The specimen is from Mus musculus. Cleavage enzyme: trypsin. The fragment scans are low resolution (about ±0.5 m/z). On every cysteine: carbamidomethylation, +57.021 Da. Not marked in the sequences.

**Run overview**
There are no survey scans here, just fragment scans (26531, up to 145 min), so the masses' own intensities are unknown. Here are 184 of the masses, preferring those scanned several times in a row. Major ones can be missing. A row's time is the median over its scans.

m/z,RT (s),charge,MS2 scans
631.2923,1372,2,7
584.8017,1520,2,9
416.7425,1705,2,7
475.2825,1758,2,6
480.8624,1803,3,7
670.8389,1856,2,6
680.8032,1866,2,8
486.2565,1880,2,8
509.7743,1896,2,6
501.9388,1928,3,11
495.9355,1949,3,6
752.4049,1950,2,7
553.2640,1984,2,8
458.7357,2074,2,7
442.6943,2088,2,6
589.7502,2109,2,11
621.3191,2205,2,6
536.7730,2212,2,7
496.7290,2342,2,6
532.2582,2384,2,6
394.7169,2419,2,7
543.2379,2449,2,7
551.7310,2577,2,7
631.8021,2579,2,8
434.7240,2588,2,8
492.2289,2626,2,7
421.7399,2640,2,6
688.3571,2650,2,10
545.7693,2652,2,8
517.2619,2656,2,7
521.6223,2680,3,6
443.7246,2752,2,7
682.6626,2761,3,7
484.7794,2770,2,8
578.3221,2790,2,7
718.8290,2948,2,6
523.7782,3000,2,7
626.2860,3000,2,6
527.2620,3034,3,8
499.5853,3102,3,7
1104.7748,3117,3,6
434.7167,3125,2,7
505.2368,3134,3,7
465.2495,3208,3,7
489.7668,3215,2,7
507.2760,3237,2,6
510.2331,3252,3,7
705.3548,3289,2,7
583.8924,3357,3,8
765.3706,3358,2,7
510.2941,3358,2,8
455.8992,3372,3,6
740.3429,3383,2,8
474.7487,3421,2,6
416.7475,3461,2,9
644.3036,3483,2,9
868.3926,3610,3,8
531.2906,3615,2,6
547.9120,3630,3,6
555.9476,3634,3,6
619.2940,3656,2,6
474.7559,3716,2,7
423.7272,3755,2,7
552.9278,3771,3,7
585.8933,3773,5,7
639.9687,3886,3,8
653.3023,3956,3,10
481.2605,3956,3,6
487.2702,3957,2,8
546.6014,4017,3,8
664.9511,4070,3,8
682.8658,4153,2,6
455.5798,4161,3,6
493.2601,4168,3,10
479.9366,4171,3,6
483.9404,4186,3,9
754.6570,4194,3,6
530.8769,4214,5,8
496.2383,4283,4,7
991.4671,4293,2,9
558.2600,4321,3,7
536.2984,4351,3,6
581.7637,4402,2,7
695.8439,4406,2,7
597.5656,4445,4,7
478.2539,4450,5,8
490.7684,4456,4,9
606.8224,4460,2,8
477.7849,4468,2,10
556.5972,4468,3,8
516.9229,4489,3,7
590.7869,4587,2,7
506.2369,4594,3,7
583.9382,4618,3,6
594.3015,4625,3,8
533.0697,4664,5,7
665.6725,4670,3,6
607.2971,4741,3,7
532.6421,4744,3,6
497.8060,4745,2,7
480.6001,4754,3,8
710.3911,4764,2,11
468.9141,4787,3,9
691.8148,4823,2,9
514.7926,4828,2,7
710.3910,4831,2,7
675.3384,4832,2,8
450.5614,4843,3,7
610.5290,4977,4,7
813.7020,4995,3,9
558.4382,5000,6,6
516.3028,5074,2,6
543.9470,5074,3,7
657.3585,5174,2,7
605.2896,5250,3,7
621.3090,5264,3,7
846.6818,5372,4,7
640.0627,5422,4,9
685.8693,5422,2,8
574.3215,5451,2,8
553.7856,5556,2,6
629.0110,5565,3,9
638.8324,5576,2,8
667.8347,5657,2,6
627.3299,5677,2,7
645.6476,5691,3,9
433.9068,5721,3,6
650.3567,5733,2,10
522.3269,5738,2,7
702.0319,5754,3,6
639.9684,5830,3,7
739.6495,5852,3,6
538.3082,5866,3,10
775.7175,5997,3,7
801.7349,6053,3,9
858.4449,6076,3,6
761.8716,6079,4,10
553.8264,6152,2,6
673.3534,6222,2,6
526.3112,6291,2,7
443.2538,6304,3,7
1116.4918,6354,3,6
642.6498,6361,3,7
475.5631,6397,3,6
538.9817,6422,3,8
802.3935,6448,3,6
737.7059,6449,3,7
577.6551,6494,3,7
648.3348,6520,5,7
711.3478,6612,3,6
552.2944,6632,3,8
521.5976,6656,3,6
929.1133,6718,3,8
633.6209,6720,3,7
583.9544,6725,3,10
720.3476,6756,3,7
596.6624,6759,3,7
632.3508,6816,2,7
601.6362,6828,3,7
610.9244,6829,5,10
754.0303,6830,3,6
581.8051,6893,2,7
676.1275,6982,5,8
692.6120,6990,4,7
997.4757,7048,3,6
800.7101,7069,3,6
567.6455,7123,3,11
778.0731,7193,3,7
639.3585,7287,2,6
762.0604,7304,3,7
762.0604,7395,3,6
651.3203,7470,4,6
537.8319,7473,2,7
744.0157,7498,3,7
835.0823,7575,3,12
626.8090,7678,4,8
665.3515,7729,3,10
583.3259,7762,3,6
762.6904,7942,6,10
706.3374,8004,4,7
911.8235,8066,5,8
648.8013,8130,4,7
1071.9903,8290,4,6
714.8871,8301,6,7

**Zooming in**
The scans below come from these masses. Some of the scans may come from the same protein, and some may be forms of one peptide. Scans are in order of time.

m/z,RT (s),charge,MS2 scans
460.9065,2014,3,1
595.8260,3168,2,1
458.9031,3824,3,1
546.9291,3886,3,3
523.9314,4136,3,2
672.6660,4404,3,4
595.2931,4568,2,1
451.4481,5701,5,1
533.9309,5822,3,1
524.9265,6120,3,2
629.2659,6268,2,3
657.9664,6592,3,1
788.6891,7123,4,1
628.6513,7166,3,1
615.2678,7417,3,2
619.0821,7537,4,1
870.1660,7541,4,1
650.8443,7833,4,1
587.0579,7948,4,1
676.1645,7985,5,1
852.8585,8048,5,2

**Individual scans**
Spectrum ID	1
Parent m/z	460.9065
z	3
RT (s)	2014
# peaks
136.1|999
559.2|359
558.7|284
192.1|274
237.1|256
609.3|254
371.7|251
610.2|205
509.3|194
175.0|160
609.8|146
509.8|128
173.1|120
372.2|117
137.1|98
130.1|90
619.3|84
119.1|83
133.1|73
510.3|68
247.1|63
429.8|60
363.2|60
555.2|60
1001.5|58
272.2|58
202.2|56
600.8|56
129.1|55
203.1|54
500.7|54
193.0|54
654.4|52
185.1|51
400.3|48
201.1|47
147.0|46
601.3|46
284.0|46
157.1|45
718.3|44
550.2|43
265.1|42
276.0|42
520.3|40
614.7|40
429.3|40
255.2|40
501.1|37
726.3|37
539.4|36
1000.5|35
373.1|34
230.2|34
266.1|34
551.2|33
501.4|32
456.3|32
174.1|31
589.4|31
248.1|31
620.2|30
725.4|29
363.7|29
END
Best candidate: YTVCDSVRKPR (prob. 99%)
Source protein: Prothrombin (F2, P19221)
Peaks accounted for:
m/z 136.1: immonium Y
m/z 157.1: y1-H2O
m/z 175.0: y1
m/z 237.1: a2
m/z 247.1: b2-H2O
m/z 265.1: b2
m/z 272.2: y2
m/z 371.7: y6^2
m/z 400.3: y3
m/z 429.3: y7^2
m/z 509.3: y8^2
m/z 539.4: y4-NH3
m/z 559.2: y9^2
m/z 609.3: y10^2
m/z 726.3: b6

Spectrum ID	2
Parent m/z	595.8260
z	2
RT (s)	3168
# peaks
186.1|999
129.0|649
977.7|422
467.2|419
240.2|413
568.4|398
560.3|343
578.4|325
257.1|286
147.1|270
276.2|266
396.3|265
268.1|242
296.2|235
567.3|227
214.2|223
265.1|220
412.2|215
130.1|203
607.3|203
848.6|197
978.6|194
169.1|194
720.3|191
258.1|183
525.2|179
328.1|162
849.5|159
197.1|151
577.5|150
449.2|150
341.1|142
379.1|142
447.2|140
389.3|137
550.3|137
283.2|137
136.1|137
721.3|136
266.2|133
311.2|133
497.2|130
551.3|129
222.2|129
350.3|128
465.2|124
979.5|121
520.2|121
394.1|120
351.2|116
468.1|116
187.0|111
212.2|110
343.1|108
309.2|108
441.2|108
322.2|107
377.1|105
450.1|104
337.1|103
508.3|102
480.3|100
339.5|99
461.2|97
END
Best candidate: NVEKISMLEK (prob. 99%)
Source protein: Prothrombin (F2, P19221)
Peaks accounted for:
m/z 147.1: y1
m/z 186.1: a2
m/z 197.1: b2-NH3
m/z 214.2: b2
m/z 276.2: y2
m/z 343.1: b3
m/z 389.3: y3
m/z 520.2: y4
m/z 567.3: b5-NH3
m/z 607.3: y5
m/z 848.6: y7
m/z 977.7: y8
m/z 978.6: y8 isotope

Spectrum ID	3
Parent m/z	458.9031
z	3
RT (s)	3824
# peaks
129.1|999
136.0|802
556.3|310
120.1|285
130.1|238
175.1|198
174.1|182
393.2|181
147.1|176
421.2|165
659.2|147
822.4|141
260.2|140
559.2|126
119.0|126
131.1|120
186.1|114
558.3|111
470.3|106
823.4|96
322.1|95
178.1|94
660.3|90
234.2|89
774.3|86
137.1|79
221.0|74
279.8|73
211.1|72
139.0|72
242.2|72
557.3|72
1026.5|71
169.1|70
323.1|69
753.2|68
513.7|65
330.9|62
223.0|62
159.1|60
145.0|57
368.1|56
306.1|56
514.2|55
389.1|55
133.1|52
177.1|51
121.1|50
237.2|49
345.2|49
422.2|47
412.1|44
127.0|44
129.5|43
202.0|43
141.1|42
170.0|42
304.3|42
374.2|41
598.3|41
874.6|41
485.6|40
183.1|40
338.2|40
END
Best candidate: GKYGFYTHVFR (prob. 99%)
Source protein: Prothrombin (F2, P19221)
Peaks accounted for:
m/z 120.1: immonium F
m/z 136.0: immonium Y
m/z 169.1: b2-NH3
m/z 175.1: y1
m/z 186.1: b2
m/z 211.1: y3^2
m/z 279.8: y4^2
m/z 322.1: y2
m/z 421.2: y3
m/z 422.2: y3 isotope
m/z 513.7: y8^2
m/z 558.3: y4
m/z 659.2: y10^2 or y5
m/z 822.4: y6
m/z 823.4: y6 isotope
m/z 1026.5: y8

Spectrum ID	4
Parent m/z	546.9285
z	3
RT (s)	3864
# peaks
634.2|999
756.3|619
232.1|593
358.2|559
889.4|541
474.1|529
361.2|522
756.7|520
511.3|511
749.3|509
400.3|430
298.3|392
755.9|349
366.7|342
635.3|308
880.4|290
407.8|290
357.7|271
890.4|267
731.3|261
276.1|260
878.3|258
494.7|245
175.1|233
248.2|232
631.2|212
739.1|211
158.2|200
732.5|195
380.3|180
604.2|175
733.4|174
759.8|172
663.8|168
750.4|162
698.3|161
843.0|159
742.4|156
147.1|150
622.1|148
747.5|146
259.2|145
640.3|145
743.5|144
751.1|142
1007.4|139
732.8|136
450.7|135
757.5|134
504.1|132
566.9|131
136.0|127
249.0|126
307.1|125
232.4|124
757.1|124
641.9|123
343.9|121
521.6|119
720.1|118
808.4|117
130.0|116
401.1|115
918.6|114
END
Best candidate: KPRETFMDCLEGR (prob. 99%)
Source protein: Prothrombin (F2, P19221)
Peaks accounted for:
m/z 175.1: y1
m/z 232.1: y2
m/z 361.2: y3
m/z 380.3: b6^2
m/z 474.1: y4
m/z 511.3: b4
m/z 634.2: y5
m/z 635.3: y5 isotope
m/z 640.3: b10^2
m/z 732.8: b12^2
m/z 749.3: y6
m/z 750.4: y6 isotope
m/z 756.3: y12^2
m/z 880.4: y7

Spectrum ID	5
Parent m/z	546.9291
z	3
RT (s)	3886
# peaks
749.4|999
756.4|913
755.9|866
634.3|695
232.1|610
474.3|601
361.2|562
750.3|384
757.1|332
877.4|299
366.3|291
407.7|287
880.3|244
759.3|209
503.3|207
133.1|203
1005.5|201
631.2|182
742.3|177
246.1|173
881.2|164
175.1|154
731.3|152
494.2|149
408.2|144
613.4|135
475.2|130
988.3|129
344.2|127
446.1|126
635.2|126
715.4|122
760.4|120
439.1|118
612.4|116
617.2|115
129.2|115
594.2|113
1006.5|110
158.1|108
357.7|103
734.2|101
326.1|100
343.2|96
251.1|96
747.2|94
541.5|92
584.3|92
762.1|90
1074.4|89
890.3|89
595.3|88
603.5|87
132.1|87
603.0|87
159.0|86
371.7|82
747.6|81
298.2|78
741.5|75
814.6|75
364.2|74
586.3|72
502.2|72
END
The same precursor as scan 4 and at about the same time. Shared peaks include that scan's y1, y2, y3, y4, y5, y6, y7 and y12^2.
Best candidate: KPRETFMDCLEGR (prob. 99%)
Source protein: Prothrombin (F2, P19221)
Peaks accounted for:
m/z 158.1: y1-NH3
m/z 175.1: y1
m/z 232.1: y2
m/z 361.2: y3
m/z 364.2: b3-H2O
m/z 366.3: y6-H2O^2
m/z 474.3: y4
m/z 475.2: y4 isotope
m/z 494.2: b4-NH3 or b8-H2O^2
m/z 503.3: b8^2
m/z 584.3: a5
m/z 612.4: b5
m/z 634.3: y5
m/z 635.2: y5 isotope
m/z 749.4: y6
m/z 750.3: y6 isotope
m/z 755.9: y12^2
m/z 880.3: y7
m/z 881.2: y7 isotope
m/z 1005.5: b8
m/z 1006.5: b8 isotope

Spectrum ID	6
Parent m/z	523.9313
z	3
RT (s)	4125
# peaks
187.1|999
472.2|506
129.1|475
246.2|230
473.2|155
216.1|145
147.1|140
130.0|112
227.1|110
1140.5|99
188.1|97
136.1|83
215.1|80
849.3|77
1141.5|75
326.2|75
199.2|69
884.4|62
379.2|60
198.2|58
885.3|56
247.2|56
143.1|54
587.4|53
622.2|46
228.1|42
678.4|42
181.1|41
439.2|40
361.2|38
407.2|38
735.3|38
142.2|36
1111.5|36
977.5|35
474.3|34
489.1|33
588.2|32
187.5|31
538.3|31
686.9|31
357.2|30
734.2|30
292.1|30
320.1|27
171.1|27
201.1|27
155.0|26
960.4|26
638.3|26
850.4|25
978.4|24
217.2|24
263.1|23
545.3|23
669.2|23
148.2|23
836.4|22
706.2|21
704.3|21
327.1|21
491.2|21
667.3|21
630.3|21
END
Best candidate: TLSKYQDFDPEVK (prob. 99%)
Source protein: Prothrombin (F2, P19221)
Peaks accounted for:
m/z 129.1: y1-H2O
m/z 136.1: immonium Y
m/z 147.1: y1
m/z 187.1: a2
m/z 215.1: b2
m/z 216.1: b4^2
m/z 246.2: y2
m/z 357.2: y3-H2O
m/z 361.2: b6^2
m/z 472.2: y4
m/z 473.2: y4 isotope
m/z 489.1: y8^2
m/z 587.4: y5
m/z 678.4: y11^2
m/z 836.4: b7
m/z 849.3: y7
m/z 850.4: y7 isotope
m/z 960.4: y8-NH3
m/z 977.5: y8
m/z 978.4: y8 isotope
m/z 1140.5: y9
m/z 1141.5: y9 isotope

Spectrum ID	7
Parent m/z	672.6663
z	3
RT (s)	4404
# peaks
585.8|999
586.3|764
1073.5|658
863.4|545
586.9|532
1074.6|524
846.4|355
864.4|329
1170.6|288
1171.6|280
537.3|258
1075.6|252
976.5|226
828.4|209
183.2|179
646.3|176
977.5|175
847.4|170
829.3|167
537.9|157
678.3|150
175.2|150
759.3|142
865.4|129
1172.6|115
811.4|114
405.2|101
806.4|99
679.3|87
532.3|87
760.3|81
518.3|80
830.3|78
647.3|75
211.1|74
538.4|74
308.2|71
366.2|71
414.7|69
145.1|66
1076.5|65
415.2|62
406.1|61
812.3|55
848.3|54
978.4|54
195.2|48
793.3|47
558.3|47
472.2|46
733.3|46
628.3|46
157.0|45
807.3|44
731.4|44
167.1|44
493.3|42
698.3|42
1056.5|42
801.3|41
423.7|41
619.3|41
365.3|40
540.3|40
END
Best candidate: SGGSKDNLSPPLGQCLTER (prob. 99%)
Source protein: Prothrombin (F2, P19221)
Peaks accounted for:
m/z 145.1: b2
m/z 157.0: y1-H2O
m/z 175.2: y1
m/z 405.2: y3
m/z 414.7: b9-H2O^2
m/z 423.7: b9^2
m/z 472.2: b10^2
m/z 518.3: y4
m/z 532.3: b6
m/z 537.3: y9^2
m/z 585.8: y10^2
m/z 628.3: b7-H2O
m/z 646.3: b7
m/z 647.3: b7 isotope
m/z 678.3: y5
m/z 679.3: y5 isotope
m/z 731.4: a8
m/z 759.3: b8
m/z 760.3: b8 isotope
m/z 806.4: y6 or b16^2
m/z 828.4: b9-H2O
m/z 846.4: b9
m/z 847.4: b9 isotope
m/z 863.4: y7
m/z 976.5: y8
m/z 977.5: y8 isotope
m/z 1056.5: y9-NH3
m/z 1073.5: y9
m/z 1074.6: y9 isotope
m/z 1170.6: y10

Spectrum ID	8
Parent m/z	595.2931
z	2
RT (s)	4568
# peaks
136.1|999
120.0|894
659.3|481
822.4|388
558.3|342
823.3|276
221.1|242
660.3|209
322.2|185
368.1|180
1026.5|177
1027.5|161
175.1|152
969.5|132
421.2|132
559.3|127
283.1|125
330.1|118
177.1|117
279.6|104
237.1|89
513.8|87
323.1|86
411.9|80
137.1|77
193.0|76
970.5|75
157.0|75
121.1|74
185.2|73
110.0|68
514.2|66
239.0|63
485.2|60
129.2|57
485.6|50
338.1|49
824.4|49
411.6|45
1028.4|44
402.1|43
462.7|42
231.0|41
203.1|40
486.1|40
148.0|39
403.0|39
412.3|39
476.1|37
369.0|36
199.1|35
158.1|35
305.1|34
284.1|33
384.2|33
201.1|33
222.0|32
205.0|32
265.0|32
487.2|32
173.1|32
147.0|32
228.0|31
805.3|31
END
Against scan 3, the neutral mass is about 185.12 Da lighter. Recurring here: that scan's y1, y2, y3, y4, y4^2, y6, y8 and y8^2.
Best candidate: YGFYTHVFR (prob. 99%)
Source protein: Prothrombin (F2, P19221)
Peaks accounted for:
m/z 110.0: immonium H
m/z 120.0: immonium F
m/z 157.0: y1-H2O
m/z 175.1: y1
m/z 193.0: a2
m/z 203.1: b2-H2O
m/z 221.1: b2
m/z 279.6: y4^2
m/z 305.1: y2-NH3
m/z 322.2: y2
m/z 330.1: y5^2
m/z 368.1: b3
m/z 369.0: b3 isotope
m/z 411.9: y6^2
m/z 421.2: y3
m/z 485.2: y7^2
m/z 513.8: y8^2
m/z 558.3: y4
m/z 559.3: y4 isotope
m/z 659.3: y5
m/z 660.3: y5 isotope
m/z 805.3: y6-NH3
m/z 822.4: y6
m/z 969.5: y7
m/z 970.5: y7 isotope
m/z 1026.5: y8

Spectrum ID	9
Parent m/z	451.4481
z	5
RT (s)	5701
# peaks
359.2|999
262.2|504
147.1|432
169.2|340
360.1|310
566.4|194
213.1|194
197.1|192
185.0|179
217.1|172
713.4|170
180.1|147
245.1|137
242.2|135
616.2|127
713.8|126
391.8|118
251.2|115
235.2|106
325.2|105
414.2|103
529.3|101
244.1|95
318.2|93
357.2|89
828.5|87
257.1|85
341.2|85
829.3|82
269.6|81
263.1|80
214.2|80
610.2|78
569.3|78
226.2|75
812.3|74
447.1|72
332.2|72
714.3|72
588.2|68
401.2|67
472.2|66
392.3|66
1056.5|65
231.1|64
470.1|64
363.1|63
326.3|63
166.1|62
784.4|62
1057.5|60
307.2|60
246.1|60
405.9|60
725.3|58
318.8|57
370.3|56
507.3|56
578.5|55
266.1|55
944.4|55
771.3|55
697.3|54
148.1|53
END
Best candidate: LKKPVPFSDYIHPVCLPDK (prob. 99%)
Source protein: Prothrombin (F2, P19221)
Peaks accounted for:
m/z 147.1: y1
m/z 180.1: y3^2
m/z 242.2: b2
m/z 244.1: y2-H2O
m/z 245.1: y2-NH3
m/z 262.2: y2
m/z 341.2: y3-H2O
m/z 359.2: y3
m/z 360.1: y3 isotope
m/z 370.3: b3
m/z 472.2: y4
m/z 566.4: b5
m/z 588.2: b10^2
m/z 828.5: y7

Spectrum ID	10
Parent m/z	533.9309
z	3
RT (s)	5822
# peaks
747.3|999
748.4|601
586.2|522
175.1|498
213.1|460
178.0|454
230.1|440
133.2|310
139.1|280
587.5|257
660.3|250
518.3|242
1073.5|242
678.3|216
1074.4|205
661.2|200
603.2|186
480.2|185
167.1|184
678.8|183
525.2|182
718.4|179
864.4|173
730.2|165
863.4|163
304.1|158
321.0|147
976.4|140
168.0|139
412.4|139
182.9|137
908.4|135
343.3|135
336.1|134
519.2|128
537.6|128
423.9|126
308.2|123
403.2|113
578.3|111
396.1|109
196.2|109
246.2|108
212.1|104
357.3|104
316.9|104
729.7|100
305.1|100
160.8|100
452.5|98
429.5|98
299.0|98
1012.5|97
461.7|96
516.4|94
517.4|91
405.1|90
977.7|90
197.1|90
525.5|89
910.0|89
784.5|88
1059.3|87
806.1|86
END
Compared with scan 7, this peptide measures about 416.21 Da lighter. The peaks in common include scan 7's y3, y4, y5, y7, y8, y9, y9^2 and y10^2. Moved by the same mass: scan 7's b7 to 230.1 (b2 here).
Best candidate: DNLSPPLGQCLTER (prob. 99%)
Source protein: Prothrombin (F2, P19221)
Peaks accounted for:
m/z 175.1: y1
m/z 212.1: b2-H2O
m/z 213.1: b2-NH3
m/z 230.1: b2
m/z 304.1: y2
m/z 405.1: y3
m/z 461.7: b9^2
m/z 518.3: y4
m/z 537.6: y9^2
m/z 586.2: y10^2
m/z 660.3: y5-H2O
m/z 678.3: y5
m/z 863.4: y7
m/z 976.4: y8
m/z 1073.5: y9
m/z 1074.4: y9 isotope

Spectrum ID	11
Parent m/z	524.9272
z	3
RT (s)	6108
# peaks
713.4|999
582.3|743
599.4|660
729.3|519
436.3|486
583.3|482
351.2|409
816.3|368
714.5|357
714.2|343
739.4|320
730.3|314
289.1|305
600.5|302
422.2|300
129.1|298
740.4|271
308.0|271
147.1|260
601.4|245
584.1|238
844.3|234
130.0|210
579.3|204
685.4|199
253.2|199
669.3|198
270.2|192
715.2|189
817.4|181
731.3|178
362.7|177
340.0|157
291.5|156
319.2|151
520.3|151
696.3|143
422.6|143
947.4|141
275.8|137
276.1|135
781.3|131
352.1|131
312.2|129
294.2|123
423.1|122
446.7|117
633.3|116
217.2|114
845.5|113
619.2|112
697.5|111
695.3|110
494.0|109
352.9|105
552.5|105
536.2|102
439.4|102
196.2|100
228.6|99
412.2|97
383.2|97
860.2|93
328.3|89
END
Best candidate: IRITDNMFCAGFK (prob. 99%)
Source protein: Prothrombin (F2, P19221)
Peaks accounted for:
m/z 147.1: y1
m/z 253.2: b2-NH3
m/z 270.2: b2
m/z 294.2: y2
m/z 351.2: y3
m/z 352.1: y3 isotope
m/z 383.2: b3
m/z 422.2: y4
m/z 582.3: y5
m/z 599.4: b5
m/z 600.5: b5 isotope
m/z 695.3: b6-H2O
m/z 713.4: b6
m/z 714.2: b6 isotope
m/z 729.3: y6
m/z 844.3: b7
m/z 845.5: b7 isotope

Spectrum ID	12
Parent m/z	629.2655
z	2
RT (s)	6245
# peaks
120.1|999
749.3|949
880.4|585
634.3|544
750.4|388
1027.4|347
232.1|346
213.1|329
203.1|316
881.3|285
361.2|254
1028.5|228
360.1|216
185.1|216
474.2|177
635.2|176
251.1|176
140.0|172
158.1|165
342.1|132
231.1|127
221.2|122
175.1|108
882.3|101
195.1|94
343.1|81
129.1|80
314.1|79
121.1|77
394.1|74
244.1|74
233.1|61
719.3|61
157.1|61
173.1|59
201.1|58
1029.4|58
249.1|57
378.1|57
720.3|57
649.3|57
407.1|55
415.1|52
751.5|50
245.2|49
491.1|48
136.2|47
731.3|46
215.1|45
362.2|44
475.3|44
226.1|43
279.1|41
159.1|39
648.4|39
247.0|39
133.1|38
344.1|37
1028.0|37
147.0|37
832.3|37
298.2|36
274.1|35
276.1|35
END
Compared with scan 4, this peptide measures about 381.25 Da lighter. The peaks in common include scan 4's y1, y2, y3, y4, y5, y6 and y7.
Best candidate: ETFMDCLEGR (prob. 99%)
Source protein: Prothrombin (F2, P19221)
Peaks accounted for:
m/z 120.1: immonium F
m/z 157.1: y1-H2O
m/z 158.1: y1-NH3
m/z 175.1: y1
m/z 203.1: a2
m/z 213.1: b2-H2O
m/z 215.1: y2-NH3
m/z 231.1: b2
m/z 232.1: y2
m/z 360.1: b3-H2O
m/z 361.2: y3
m/z 362.2: y3 isotope
m/z 378.1: b3
m/z 474.2: y4
m/z 475.3: y4 isotope
m/z 491.1: b4-H2O
m/z 634.3: y5
m/z 635.2: y5 isotope
m/z 731.3: y6-H2O
m/z 749.3: y6
m/z 750.4: y6 isotope
m/z 880.4: y7
m/z 881.3: y7 isotope
m/z 1027.4: y8

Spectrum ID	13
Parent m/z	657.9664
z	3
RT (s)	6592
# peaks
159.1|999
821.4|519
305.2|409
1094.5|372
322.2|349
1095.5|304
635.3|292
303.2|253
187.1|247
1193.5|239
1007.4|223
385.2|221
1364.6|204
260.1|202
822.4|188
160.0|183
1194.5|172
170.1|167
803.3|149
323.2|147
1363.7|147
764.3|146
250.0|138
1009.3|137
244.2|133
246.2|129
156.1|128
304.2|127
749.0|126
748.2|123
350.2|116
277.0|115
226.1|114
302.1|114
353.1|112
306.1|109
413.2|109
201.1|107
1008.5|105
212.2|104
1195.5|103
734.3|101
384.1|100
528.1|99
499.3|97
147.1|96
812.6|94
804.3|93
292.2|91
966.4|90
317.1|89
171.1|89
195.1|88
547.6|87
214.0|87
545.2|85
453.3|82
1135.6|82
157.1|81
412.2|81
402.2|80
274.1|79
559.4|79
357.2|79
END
Best candidate: WYQMGIVSWGEGCDRK (prob. 99%)
Source protein: Prothrombin (F2, P19221)
Peaks accounted for:
m/z 147.1: y1
m/z 159.1: immonium W
m/z 303.2: y2
m/z 305.2: b4^2
m/z 322.2: a2
m/z 350.2: b2
m/z 402.2: y7-H2O^2
m/z 547.6: y9^2
m/z 635.3: y5
m/z 748.2: y13^2
m/z 764.3: y6
m/z 821.4: y7
m/z 822.4: y7 isotope
m/z 1007.4: y8
m/z 1008.5: y8 isotope
m/z 1094.5: y9
m/z 1095.5: y9 isotope
m/z 1193.5: y10
m/z 1194.5: y10 isotope
m/z 1363.7: y12

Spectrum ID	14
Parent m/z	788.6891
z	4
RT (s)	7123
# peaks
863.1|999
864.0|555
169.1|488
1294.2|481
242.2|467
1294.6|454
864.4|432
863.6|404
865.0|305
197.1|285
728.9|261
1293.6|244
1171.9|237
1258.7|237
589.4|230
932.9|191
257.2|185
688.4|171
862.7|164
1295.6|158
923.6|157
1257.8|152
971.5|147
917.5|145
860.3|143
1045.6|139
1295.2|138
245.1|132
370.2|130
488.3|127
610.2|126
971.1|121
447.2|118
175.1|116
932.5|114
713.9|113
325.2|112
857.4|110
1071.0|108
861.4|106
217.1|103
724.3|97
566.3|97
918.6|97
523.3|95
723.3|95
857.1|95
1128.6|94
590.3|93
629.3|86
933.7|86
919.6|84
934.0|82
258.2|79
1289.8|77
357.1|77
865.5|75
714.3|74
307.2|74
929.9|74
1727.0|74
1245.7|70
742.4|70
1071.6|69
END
Relative to scan 9, the neutral mass is about 898.52 Da heavier. Shared peaks include that scan's b2, b3 and b5. Shifted by that mass: scan 9's y1 to 1045.6 (y9 here), y3 to 1257.8 (y11 here), y7 to 1727.0 (y15 here).
Best candidate: LKKPVPFSDYIHPVCLPDKQTVTSLLR (prob. 99%)
Source protein: Prothrombin (F2, P19221)
Peaks accounted for:
m/z 175.1: y1
m/z 242.2: b2
m/z 370.2: b3
m/z 488.3: y4
m/z 523.3: y9^2
m/z 566.3: b5
m/z 589.4: y5
m/z 590.3: y5 isotope
m/z 688.4: y6
m/z 714.3: y18^3
m/z 863.1: y22^3
m/z 864.4: y15^2
m/z 917.5: y8
m/z 918.6: y8 isotope
m/z 923.6: y16-H2O^2
m/z 932.9: y16^2
m/z 971.1: y25^3
m/z 1045.6: y9
m/z 1071.0: y18^2
m/z 1128.6: y19^2
m/z 1171.9: y20^2
m/z 1257.8: y11
m/z 1294.2: y22^2
m/z 1727.0: y15

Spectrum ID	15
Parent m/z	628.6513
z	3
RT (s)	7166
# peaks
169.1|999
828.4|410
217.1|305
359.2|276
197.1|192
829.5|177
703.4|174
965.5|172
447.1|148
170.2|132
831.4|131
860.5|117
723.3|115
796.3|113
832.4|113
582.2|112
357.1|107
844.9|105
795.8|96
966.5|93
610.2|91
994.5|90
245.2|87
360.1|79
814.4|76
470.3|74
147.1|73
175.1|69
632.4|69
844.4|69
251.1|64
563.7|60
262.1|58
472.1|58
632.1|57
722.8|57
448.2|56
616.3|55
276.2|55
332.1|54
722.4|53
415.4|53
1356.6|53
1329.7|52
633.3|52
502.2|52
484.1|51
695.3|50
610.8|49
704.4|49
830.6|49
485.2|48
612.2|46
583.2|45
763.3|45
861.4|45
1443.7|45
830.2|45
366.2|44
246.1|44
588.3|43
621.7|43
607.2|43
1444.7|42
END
Relative to scan 9, this peptide measures about 369.27 Da lighter. Shared peaks include that scan's y1, y2, y3, y4 and y7. Moved by the same mass: that scan's b5 to 197.1 (b2 here).
Best candidate: PVPFSDYIHPVCLPDK (prob. 98%)
Source protein: Prothrombin (F2, P19221)
Peaks accounted for:
m/z 147.1: y1
m/z 169.1: a2
m/z 197.1: b2
m/z 245.2: y2-NH3
m/z 262.1: y2
m/z 276.2: b3-H2O
m/z 359.2: y3
m/z 360.1: y3 isotope
m/z 366.2: y6^2
m/z 447.1: y11-H2O^3
m/z 472.1: y4
m/z 632.4: y5
m/z 722.4: y12^2
m/z 763.3: b13^2
m/z 796.3: y13^2
m/z 828.4: y7
m/z 829.5: y7 isotope
m/z 844.9: y14^2
m/z 860.5: b15-H2O^2
m/z 965.5: y8
m/z 966.5: y8 isotope
m/z 1356.6: y11
m/z 1443.7: y12
m/z 1444.7: y12 isotope

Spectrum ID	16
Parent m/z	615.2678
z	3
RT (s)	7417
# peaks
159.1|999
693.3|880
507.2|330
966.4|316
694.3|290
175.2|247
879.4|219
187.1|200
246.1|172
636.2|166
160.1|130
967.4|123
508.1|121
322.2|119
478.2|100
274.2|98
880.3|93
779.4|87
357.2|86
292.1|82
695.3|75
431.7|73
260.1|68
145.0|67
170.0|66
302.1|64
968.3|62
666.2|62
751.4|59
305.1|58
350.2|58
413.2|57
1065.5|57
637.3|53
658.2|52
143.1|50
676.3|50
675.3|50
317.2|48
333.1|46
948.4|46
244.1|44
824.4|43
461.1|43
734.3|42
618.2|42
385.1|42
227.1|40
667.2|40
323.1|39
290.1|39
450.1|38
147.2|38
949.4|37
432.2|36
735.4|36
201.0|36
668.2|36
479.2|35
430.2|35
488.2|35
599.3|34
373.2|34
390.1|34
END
Compared with scan 13, this peptide measures about 128.10 Da lighter. The peaks in common include that scan's b2. Moved by the same mass: that scan's y2 to 175.2 (y1 here), y5 to 507.2 (y4 here), y6 to 636.2 (y5 here), y7 to 693.3 (y6 here), y8 to 879.4 (y7 here).
Best candidate: WYQMGIVSWGEGCDR (prob. 99%)
Source protein: Prothrombin (F2, P19221)
Peaks accounted for:
m/z 159.1: immonium W
m/z 175.2: y1
m/z 290.1: y2
m/z 322.2: a2
m/z 350.2: b2
m/z 432.2: y3-H2O
m/z 450.1: y3
m/z 478.2: b3
m/z 479.2: b3 isotope
m/z 507.2: y4
m/z 508.1: y4 isotope
m/z 636.2: y5
m/z 637.3: y5 isotope
m/z 666.2: b5
m/z 676.3: y6-NH3
m/z 693.3: y6
m/z 694.3: y6 isotope
m/z 751.4: a6
m/z 779.4: b6
m/z 879.4: y7
m/z 880.3: y7 isotope
m/z 966.4: y8
m/z 967.4: y8 isotope
m/z 1065.5: y9

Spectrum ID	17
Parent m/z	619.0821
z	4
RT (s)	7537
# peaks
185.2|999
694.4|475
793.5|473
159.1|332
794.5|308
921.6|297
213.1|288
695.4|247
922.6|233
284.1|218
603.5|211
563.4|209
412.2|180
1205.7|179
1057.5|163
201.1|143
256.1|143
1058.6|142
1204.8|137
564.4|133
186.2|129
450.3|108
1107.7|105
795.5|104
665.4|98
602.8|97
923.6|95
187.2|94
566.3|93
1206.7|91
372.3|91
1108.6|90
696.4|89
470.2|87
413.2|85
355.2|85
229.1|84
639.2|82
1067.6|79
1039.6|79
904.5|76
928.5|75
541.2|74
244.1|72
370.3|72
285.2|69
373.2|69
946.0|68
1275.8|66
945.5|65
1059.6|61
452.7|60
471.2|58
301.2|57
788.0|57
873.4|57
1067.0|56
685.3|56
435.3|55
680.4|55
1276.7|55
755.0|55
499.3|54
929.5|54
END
Best candidate: IVEGWDAEKGIAPWQVMLFRK (prob. 99%)
Source protein: Prothrombin (F2, P19221)
Peaks accounted for:
m/z 159.1: immonium W
m/z 185.2: a2
m/z 213.1: b2
m/z 450.3: y3
m/z 563.4: y4
m/z 602.8: y9^2
m/z 694.4: y5
m/z 695.4: y5 isotope
m/z 793.5: y6
m/z 794.5: y6 isotope
m/z 904.5: y7-NH3
m/z 921.6: y7
m/z 945.5: y16^2
m/z 1057.5: y18-H2O^2 or a10
m/z 1067.6: b10-H2O
m/z 1107.7: y8
m/z 1108.6: y8 isotope
m/z 1204.8: y9
m/z 1275.8: y10
m/z 1276.7: y10 isotope

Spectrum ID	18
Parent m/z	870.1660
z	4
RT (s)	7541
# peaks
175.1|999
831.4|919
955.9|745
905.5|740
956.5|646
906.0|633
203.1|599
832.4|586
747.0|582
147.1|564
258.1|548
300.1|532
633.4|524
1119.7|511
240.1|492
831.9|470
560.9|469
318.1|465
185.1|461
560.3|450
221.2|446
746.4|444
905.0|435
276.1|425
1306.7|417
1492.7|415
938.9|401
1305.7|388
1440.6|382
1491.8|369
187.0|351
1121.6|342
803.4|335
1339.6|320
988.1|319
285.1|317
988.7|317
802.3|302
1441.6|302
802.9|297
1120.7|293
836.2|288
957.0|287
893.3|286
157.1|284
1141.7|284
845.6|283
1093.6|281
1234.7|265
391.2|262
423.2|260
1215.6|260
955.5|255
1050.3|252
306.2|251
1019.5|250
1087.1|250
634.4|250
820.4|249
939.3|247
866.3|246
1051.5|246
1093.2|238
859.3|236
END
Best candidate: TTDAEFHTFFNEKTFGLGEADCGLRPLFEK (prob. 99%)
Source protein: Prothrombin (F2, P19221)
Peaks accounted for:
m/z 147.1: y1
m/z 175.1: a2
m/z 185.1: b2-H2O
m/z 203.1: b2
m/z 276.1: y2
m/z 300.1: b3-H2O
m/z 318.1: b3
m/z 423.2: y3
m/z 560.3: y9^2
m/z 633.4: y5
m/z 634.4: y5 isotope
m/z 746.4: y13^2
m/z 802.3: b7
m/z 802.9: y14^2
m/z 831.4: y15^2
m/z 859.3: y22^3 or b23^3
m/z 905.0: y16^2
m/z 955.9: y17^2
m/z 1019.5: y18^2 or b27^3
m/z 1050.3: b9
m/z 1087.1: b19^2
m/z 1119.7: y9
m/z 1120.7: y9 isotope
m/z 1234.7: y10
m/z 1305.7: y11
m/z 1440.6: b12
m/z 1441.6: b12 isotope
m/z 1491.8: y13
m/z 1492.7: y13 isotope

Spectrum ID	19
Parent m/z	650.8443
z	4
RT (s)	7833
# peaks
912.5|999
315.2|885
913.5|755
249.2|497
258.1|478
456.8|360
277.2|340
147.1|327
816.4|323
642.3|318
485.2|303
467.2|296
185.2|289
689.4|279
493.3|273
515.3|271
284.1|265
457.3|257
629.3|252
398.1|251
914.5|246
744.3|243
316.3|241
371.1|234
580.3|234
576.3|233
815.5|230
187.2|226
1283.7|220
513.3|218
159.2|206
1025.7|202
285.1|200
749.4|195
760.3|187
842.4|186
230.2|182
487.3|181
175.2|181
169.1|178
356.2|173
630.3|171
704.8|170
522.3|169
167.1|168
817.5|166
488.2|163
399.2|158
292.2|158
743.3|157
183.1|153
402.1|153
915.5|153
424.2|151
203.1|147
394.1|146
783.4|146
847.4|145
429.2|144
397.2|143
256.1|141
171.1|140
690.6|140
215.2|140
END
Best candidate: LYQGNLAVTTLGSPCLPWNSLPAK (prob. 99%)
Source protein: Prothrombin (F2, P19221)
Peaks accounted for:
m/z 147.1: y1
m/z 159.2: immonium W
m/z 249.2: a2
m/z 258.1: y5^2
m/z 277.2: b2
m/z 315.2: y3
m/z 456.8: y8^2
m/z 513.3: y9^2
m/z 515.3: y5
m/z 576.3: b5
m/z 629.3: y6
m/z 642.3: y11^2
m/z 689.4: b6
m/z 743.3: b7-NH3
m/z 760.3: b7
m/z 815.5: y7
m/z 912.5: y8
m/z 1025.7: y9

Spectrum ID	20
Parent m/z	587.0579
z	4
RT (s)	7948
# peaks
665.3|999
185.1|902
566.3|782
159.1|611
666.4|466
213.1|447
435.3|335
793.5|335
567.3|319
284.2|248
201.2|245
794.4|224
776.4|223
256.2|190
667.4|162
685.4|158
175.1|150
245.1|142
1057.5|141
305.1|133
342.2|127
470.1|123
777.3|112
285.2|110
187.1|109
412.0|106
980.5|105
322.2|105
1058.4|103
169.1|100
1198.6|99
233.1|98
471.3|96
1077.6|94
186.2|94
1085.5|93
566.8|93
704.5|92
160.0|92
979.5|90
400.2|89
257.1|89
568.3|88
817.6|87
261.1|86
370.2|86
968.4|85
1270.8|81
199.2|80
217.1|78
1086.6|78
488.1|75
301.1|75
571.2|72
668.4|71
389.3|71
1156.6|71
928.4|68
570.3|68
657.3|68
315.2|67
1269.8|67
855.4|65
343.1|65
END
Relative to scan 17, the neutral mass is about 128.10 Da lighter. The peaks in common include scan 17's b2. Shifted by that mass: that scan's y3 to 322.2 (y2 here), y4 to 435.3 (y3 here), y5 to 566.3 (y4 here), y6 to 665.3 (y5 here), y7 to 793.5 (y6 here).
Best candidate: IVEGWDAEKGIAPWQVMLFR (prob. 99%)
Source protein: Prothrombin (F2, P19221)
Peaks accounted for:
m/z 159.1: immonium W
m/z 175.1: y1
m/z 185.1: a2
m/z 213.1: b2
m/z 305.1: y2-NH3
m/z 322.2: y2
m/z 342.2: b3
m/z 435.3: y3
m/z 566.3: y4
m/z 665.3: y5
m/z 666.4: y5 isotope
m/z 776.4: y6-NH3
m/z 777.3: y6-NH3 isotope
m/z 793.5: y6
m/z 979.5: y7
m/z 1085.5: b10
m/z 1086.6: b10 isotope
m/z 1198.6: b11
m/z 1269.8: b12

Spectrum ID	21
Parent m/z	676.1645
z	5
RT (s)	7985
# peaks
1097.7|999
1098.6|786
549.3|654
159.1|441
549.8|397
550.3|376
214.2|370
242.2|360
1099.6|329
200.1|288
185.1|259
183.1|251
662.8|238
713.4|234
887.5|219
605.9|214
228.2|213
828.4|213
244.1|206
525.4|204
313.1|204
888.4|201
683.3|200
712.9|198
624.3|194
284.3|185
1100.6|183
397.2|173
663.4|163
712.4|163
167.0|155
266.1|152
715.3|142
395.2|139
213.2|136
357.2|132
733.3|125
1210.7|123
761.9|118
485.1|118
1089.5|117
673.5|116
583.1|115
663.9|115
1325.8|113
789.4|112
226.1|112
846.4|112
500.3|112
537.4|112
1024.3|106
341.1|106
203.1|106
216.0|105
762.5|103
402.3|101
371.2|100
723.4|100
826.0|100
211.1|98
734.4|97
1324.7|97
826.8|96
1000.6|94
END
Best candidate: ETWTTNINEIQPSVLQVVNLPIVERPVCK (prob. 90%)
Source protein: Prothrombin (F2, P19221)
Peaks accounted for:
m/z 159.1: immonium W
m/z 203.1: a2
m/z 500.3: b4-H2O
m/z 549.3: y9^2
m/z 605.9: y10^2
m/z 683.3: y18^3
m/z 712.4: y12^2
m/z 715.3: b6-H2O
m/z 733.3: b6
m/z 761.9: y13^2
m/z 826.0: y14^2
m/z 828.4: b7-H2O
m/z 846.4: b7
m/z 887.5: y7
m/z 1000.6: y8
m/z 1024.3: y18^2
m/z 1089.5: b9
m/z 1097.7: y9
m/z 1098.6: y9 isotope
m/z 1210.7: y10
m/z 1324.7: y11

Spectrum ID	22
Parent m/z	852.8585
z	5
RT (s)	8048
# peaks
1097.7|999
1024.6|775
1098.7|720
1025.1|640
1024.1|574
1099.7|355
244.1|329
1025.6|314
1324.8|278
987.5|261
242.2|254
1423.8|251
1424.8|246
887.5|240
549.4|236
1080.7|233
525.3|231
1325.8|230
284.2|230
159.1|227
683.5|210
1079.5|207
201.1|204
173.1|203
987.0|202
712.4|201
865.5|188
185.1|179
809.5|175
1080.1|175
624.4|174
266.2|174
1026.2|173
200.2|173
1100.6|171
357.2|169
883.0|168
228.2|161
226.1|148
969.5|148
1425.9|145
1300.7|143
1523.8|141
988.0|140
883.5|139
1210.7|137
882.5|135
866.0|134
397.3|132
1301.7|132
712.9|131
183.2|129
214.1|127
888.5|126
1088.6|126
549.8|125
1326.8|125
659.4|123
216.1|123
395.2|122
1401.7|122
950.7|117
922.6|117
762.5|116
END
Relative to scan 21, the neutral mass is about 883.47 Da heavier. Shared peaks include scan 21's y7, y9, y10, y11 and y18^2.
Best candidate: VTGWGNLRETWTTNINEIQPSVLQVVNLPIVERPVCK (prob. 90%)
Source protein: Prothrombin (F2, P19221)
Peaks accounted for:
m/z 159.1: immonium W
m/z 173.1: a2
m/z 183.2: b2-H2O
m/z 201.1: b2
m/z 659.4: y5
m/z 865.5: b15^2
m/z 882.5: y15^2 or y23^3
m/z 887.5: y7
m/z 888.5: y7 isotope
m/z 922.6: b16^2
m/z 987.0: b17^2
m/z 1024.1: y18^2
m/z 1097.7: y9
m/z 1098.7: y9 isotope
m/z 1210.7: y10
m/z 1300.7: b11
m/z 1301.7: b11 isotope
m/z 1324.8: y11
m/z 1325.8: y11 isotope
m/z 1401.7: b12
m/z 1423.8: y12
m/z 1424.8: y12 isotope

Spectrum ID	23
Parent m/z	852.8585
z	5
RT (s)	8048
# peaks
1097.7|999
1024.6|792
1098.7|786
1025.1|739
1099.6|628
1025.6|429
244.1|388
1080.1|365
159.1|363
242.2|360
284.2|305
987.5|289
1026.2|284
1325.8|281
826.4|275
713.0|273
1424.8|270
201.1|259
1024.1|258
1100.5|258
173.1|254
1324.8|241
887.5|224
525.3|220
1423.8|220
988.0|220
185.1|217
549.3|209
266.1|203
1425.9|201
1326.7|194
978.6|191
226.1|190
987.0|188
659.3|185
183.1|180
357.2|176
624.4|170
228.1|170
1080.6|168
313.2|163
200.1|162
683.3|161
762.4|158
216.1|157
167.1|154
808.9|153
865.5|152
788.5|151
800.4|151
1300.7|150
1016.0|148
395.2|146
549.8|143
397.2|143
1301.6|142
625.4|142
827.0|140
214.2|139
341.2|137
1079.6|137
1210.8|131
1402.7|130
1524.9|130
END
The same precursor as scan 22 and at about the same time. Shared peaks include scan 22's b17^2, y5, y7, y9, y10, y11, y12 and y18^2.
Best candidate: VTGWGNLRETWTTNINEIQPSVLQVVNLPIVERPVCK (prob. 90%)
Source protein: Prothrombin (F2, P19221)
Peaks accounted for:
m/z 159.1: immonium W
m/z 173.1: a2
m/z 183.1: b2-H2O
m/z 201.1: b2
m/z 659.3: y5
m/z 683.3: y18^3
m/z 788.5: y6
m/z 808.9: b14^2
m/z 865.5: b15^2
m/z 887.5: y7
m/z 987.0: b17^2
m/z 1024.1: y18^2
m/z 1080.6: y9-NH3
m/z 1097.7: y9
m/z 1098.7: y9 isotope
m/z 1210.8: y10
m/z 1300.7: b11
m/z 1301.6: b11 isotope
m/z 1324.8: y11
m/z 1423.8: y12

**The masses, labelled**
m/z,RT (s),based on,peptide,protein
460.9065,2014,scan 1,YTVCDSVRKPR,F2
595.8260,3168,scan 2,NVEKISMLEK,F2
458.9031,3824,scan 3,GKYGFYTHVFR,F2
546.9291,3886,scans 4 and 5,KPRETFMDCLEGR,F2
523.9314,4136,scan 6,TLSKYQDFDPEVK,F2
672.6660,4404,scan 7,SGGSKDNLSPPLGQCLTER,F2
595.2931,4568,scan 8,YGFYTHVFR,F2
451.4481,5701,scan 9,LKKPVPFSDYIHPVCLPDK,F2
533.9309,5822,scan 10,DNLSPPLGQCLTER,F2
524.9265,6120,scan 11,IRITDNMFCAGFK,F2
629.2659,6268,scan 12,ETFMDCLEGR,F2
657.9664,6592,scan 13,WYQMGIVSWGEGCDRK,F2
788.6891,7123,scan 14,LKKPVPFSDYIHPVCLPDKQTVTSLLR,F2
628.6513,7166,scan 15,PVPFSDYIHPVCLPDK,F2
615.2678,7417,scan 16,WYQMGIVSWGEGCDR,F2
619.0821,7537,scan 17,IVEGWDAEKGIAPWQVMLFRK,F2
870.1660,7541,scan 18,TTDAEFHTFFNEKTFGLGEADCGLRPLFEK,F2
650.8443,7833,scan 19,LYQGNLAVTTLGSPCLPWNSLPAK,F2
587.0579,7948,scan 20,IVEGWDAEKGIAPWQVMLFR,F2
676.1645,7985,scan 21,ETWTTNINEIQPSVLQVVNLPIVERPVCK,F2
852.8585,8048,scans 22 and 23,VTGWGNLRETWTTNINEIQPSVLQVVNLPIVERPVCK,F2

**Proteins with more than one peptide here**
- Scans 1, 2, 3, 4, 5, 6, 7, 8, 9, 10, 11, 12, 13, 14, 15, 16, 17, 18, 19, 20, 21, 22 and 23: 21 peptides of Prothrombin (F2, P19221). These scans cover residues 88-108, 201-219, 222-258, 312-341, 361-381, 434-443, 465-491, 498-534, 539-551 and 579-605 of its 618 residues.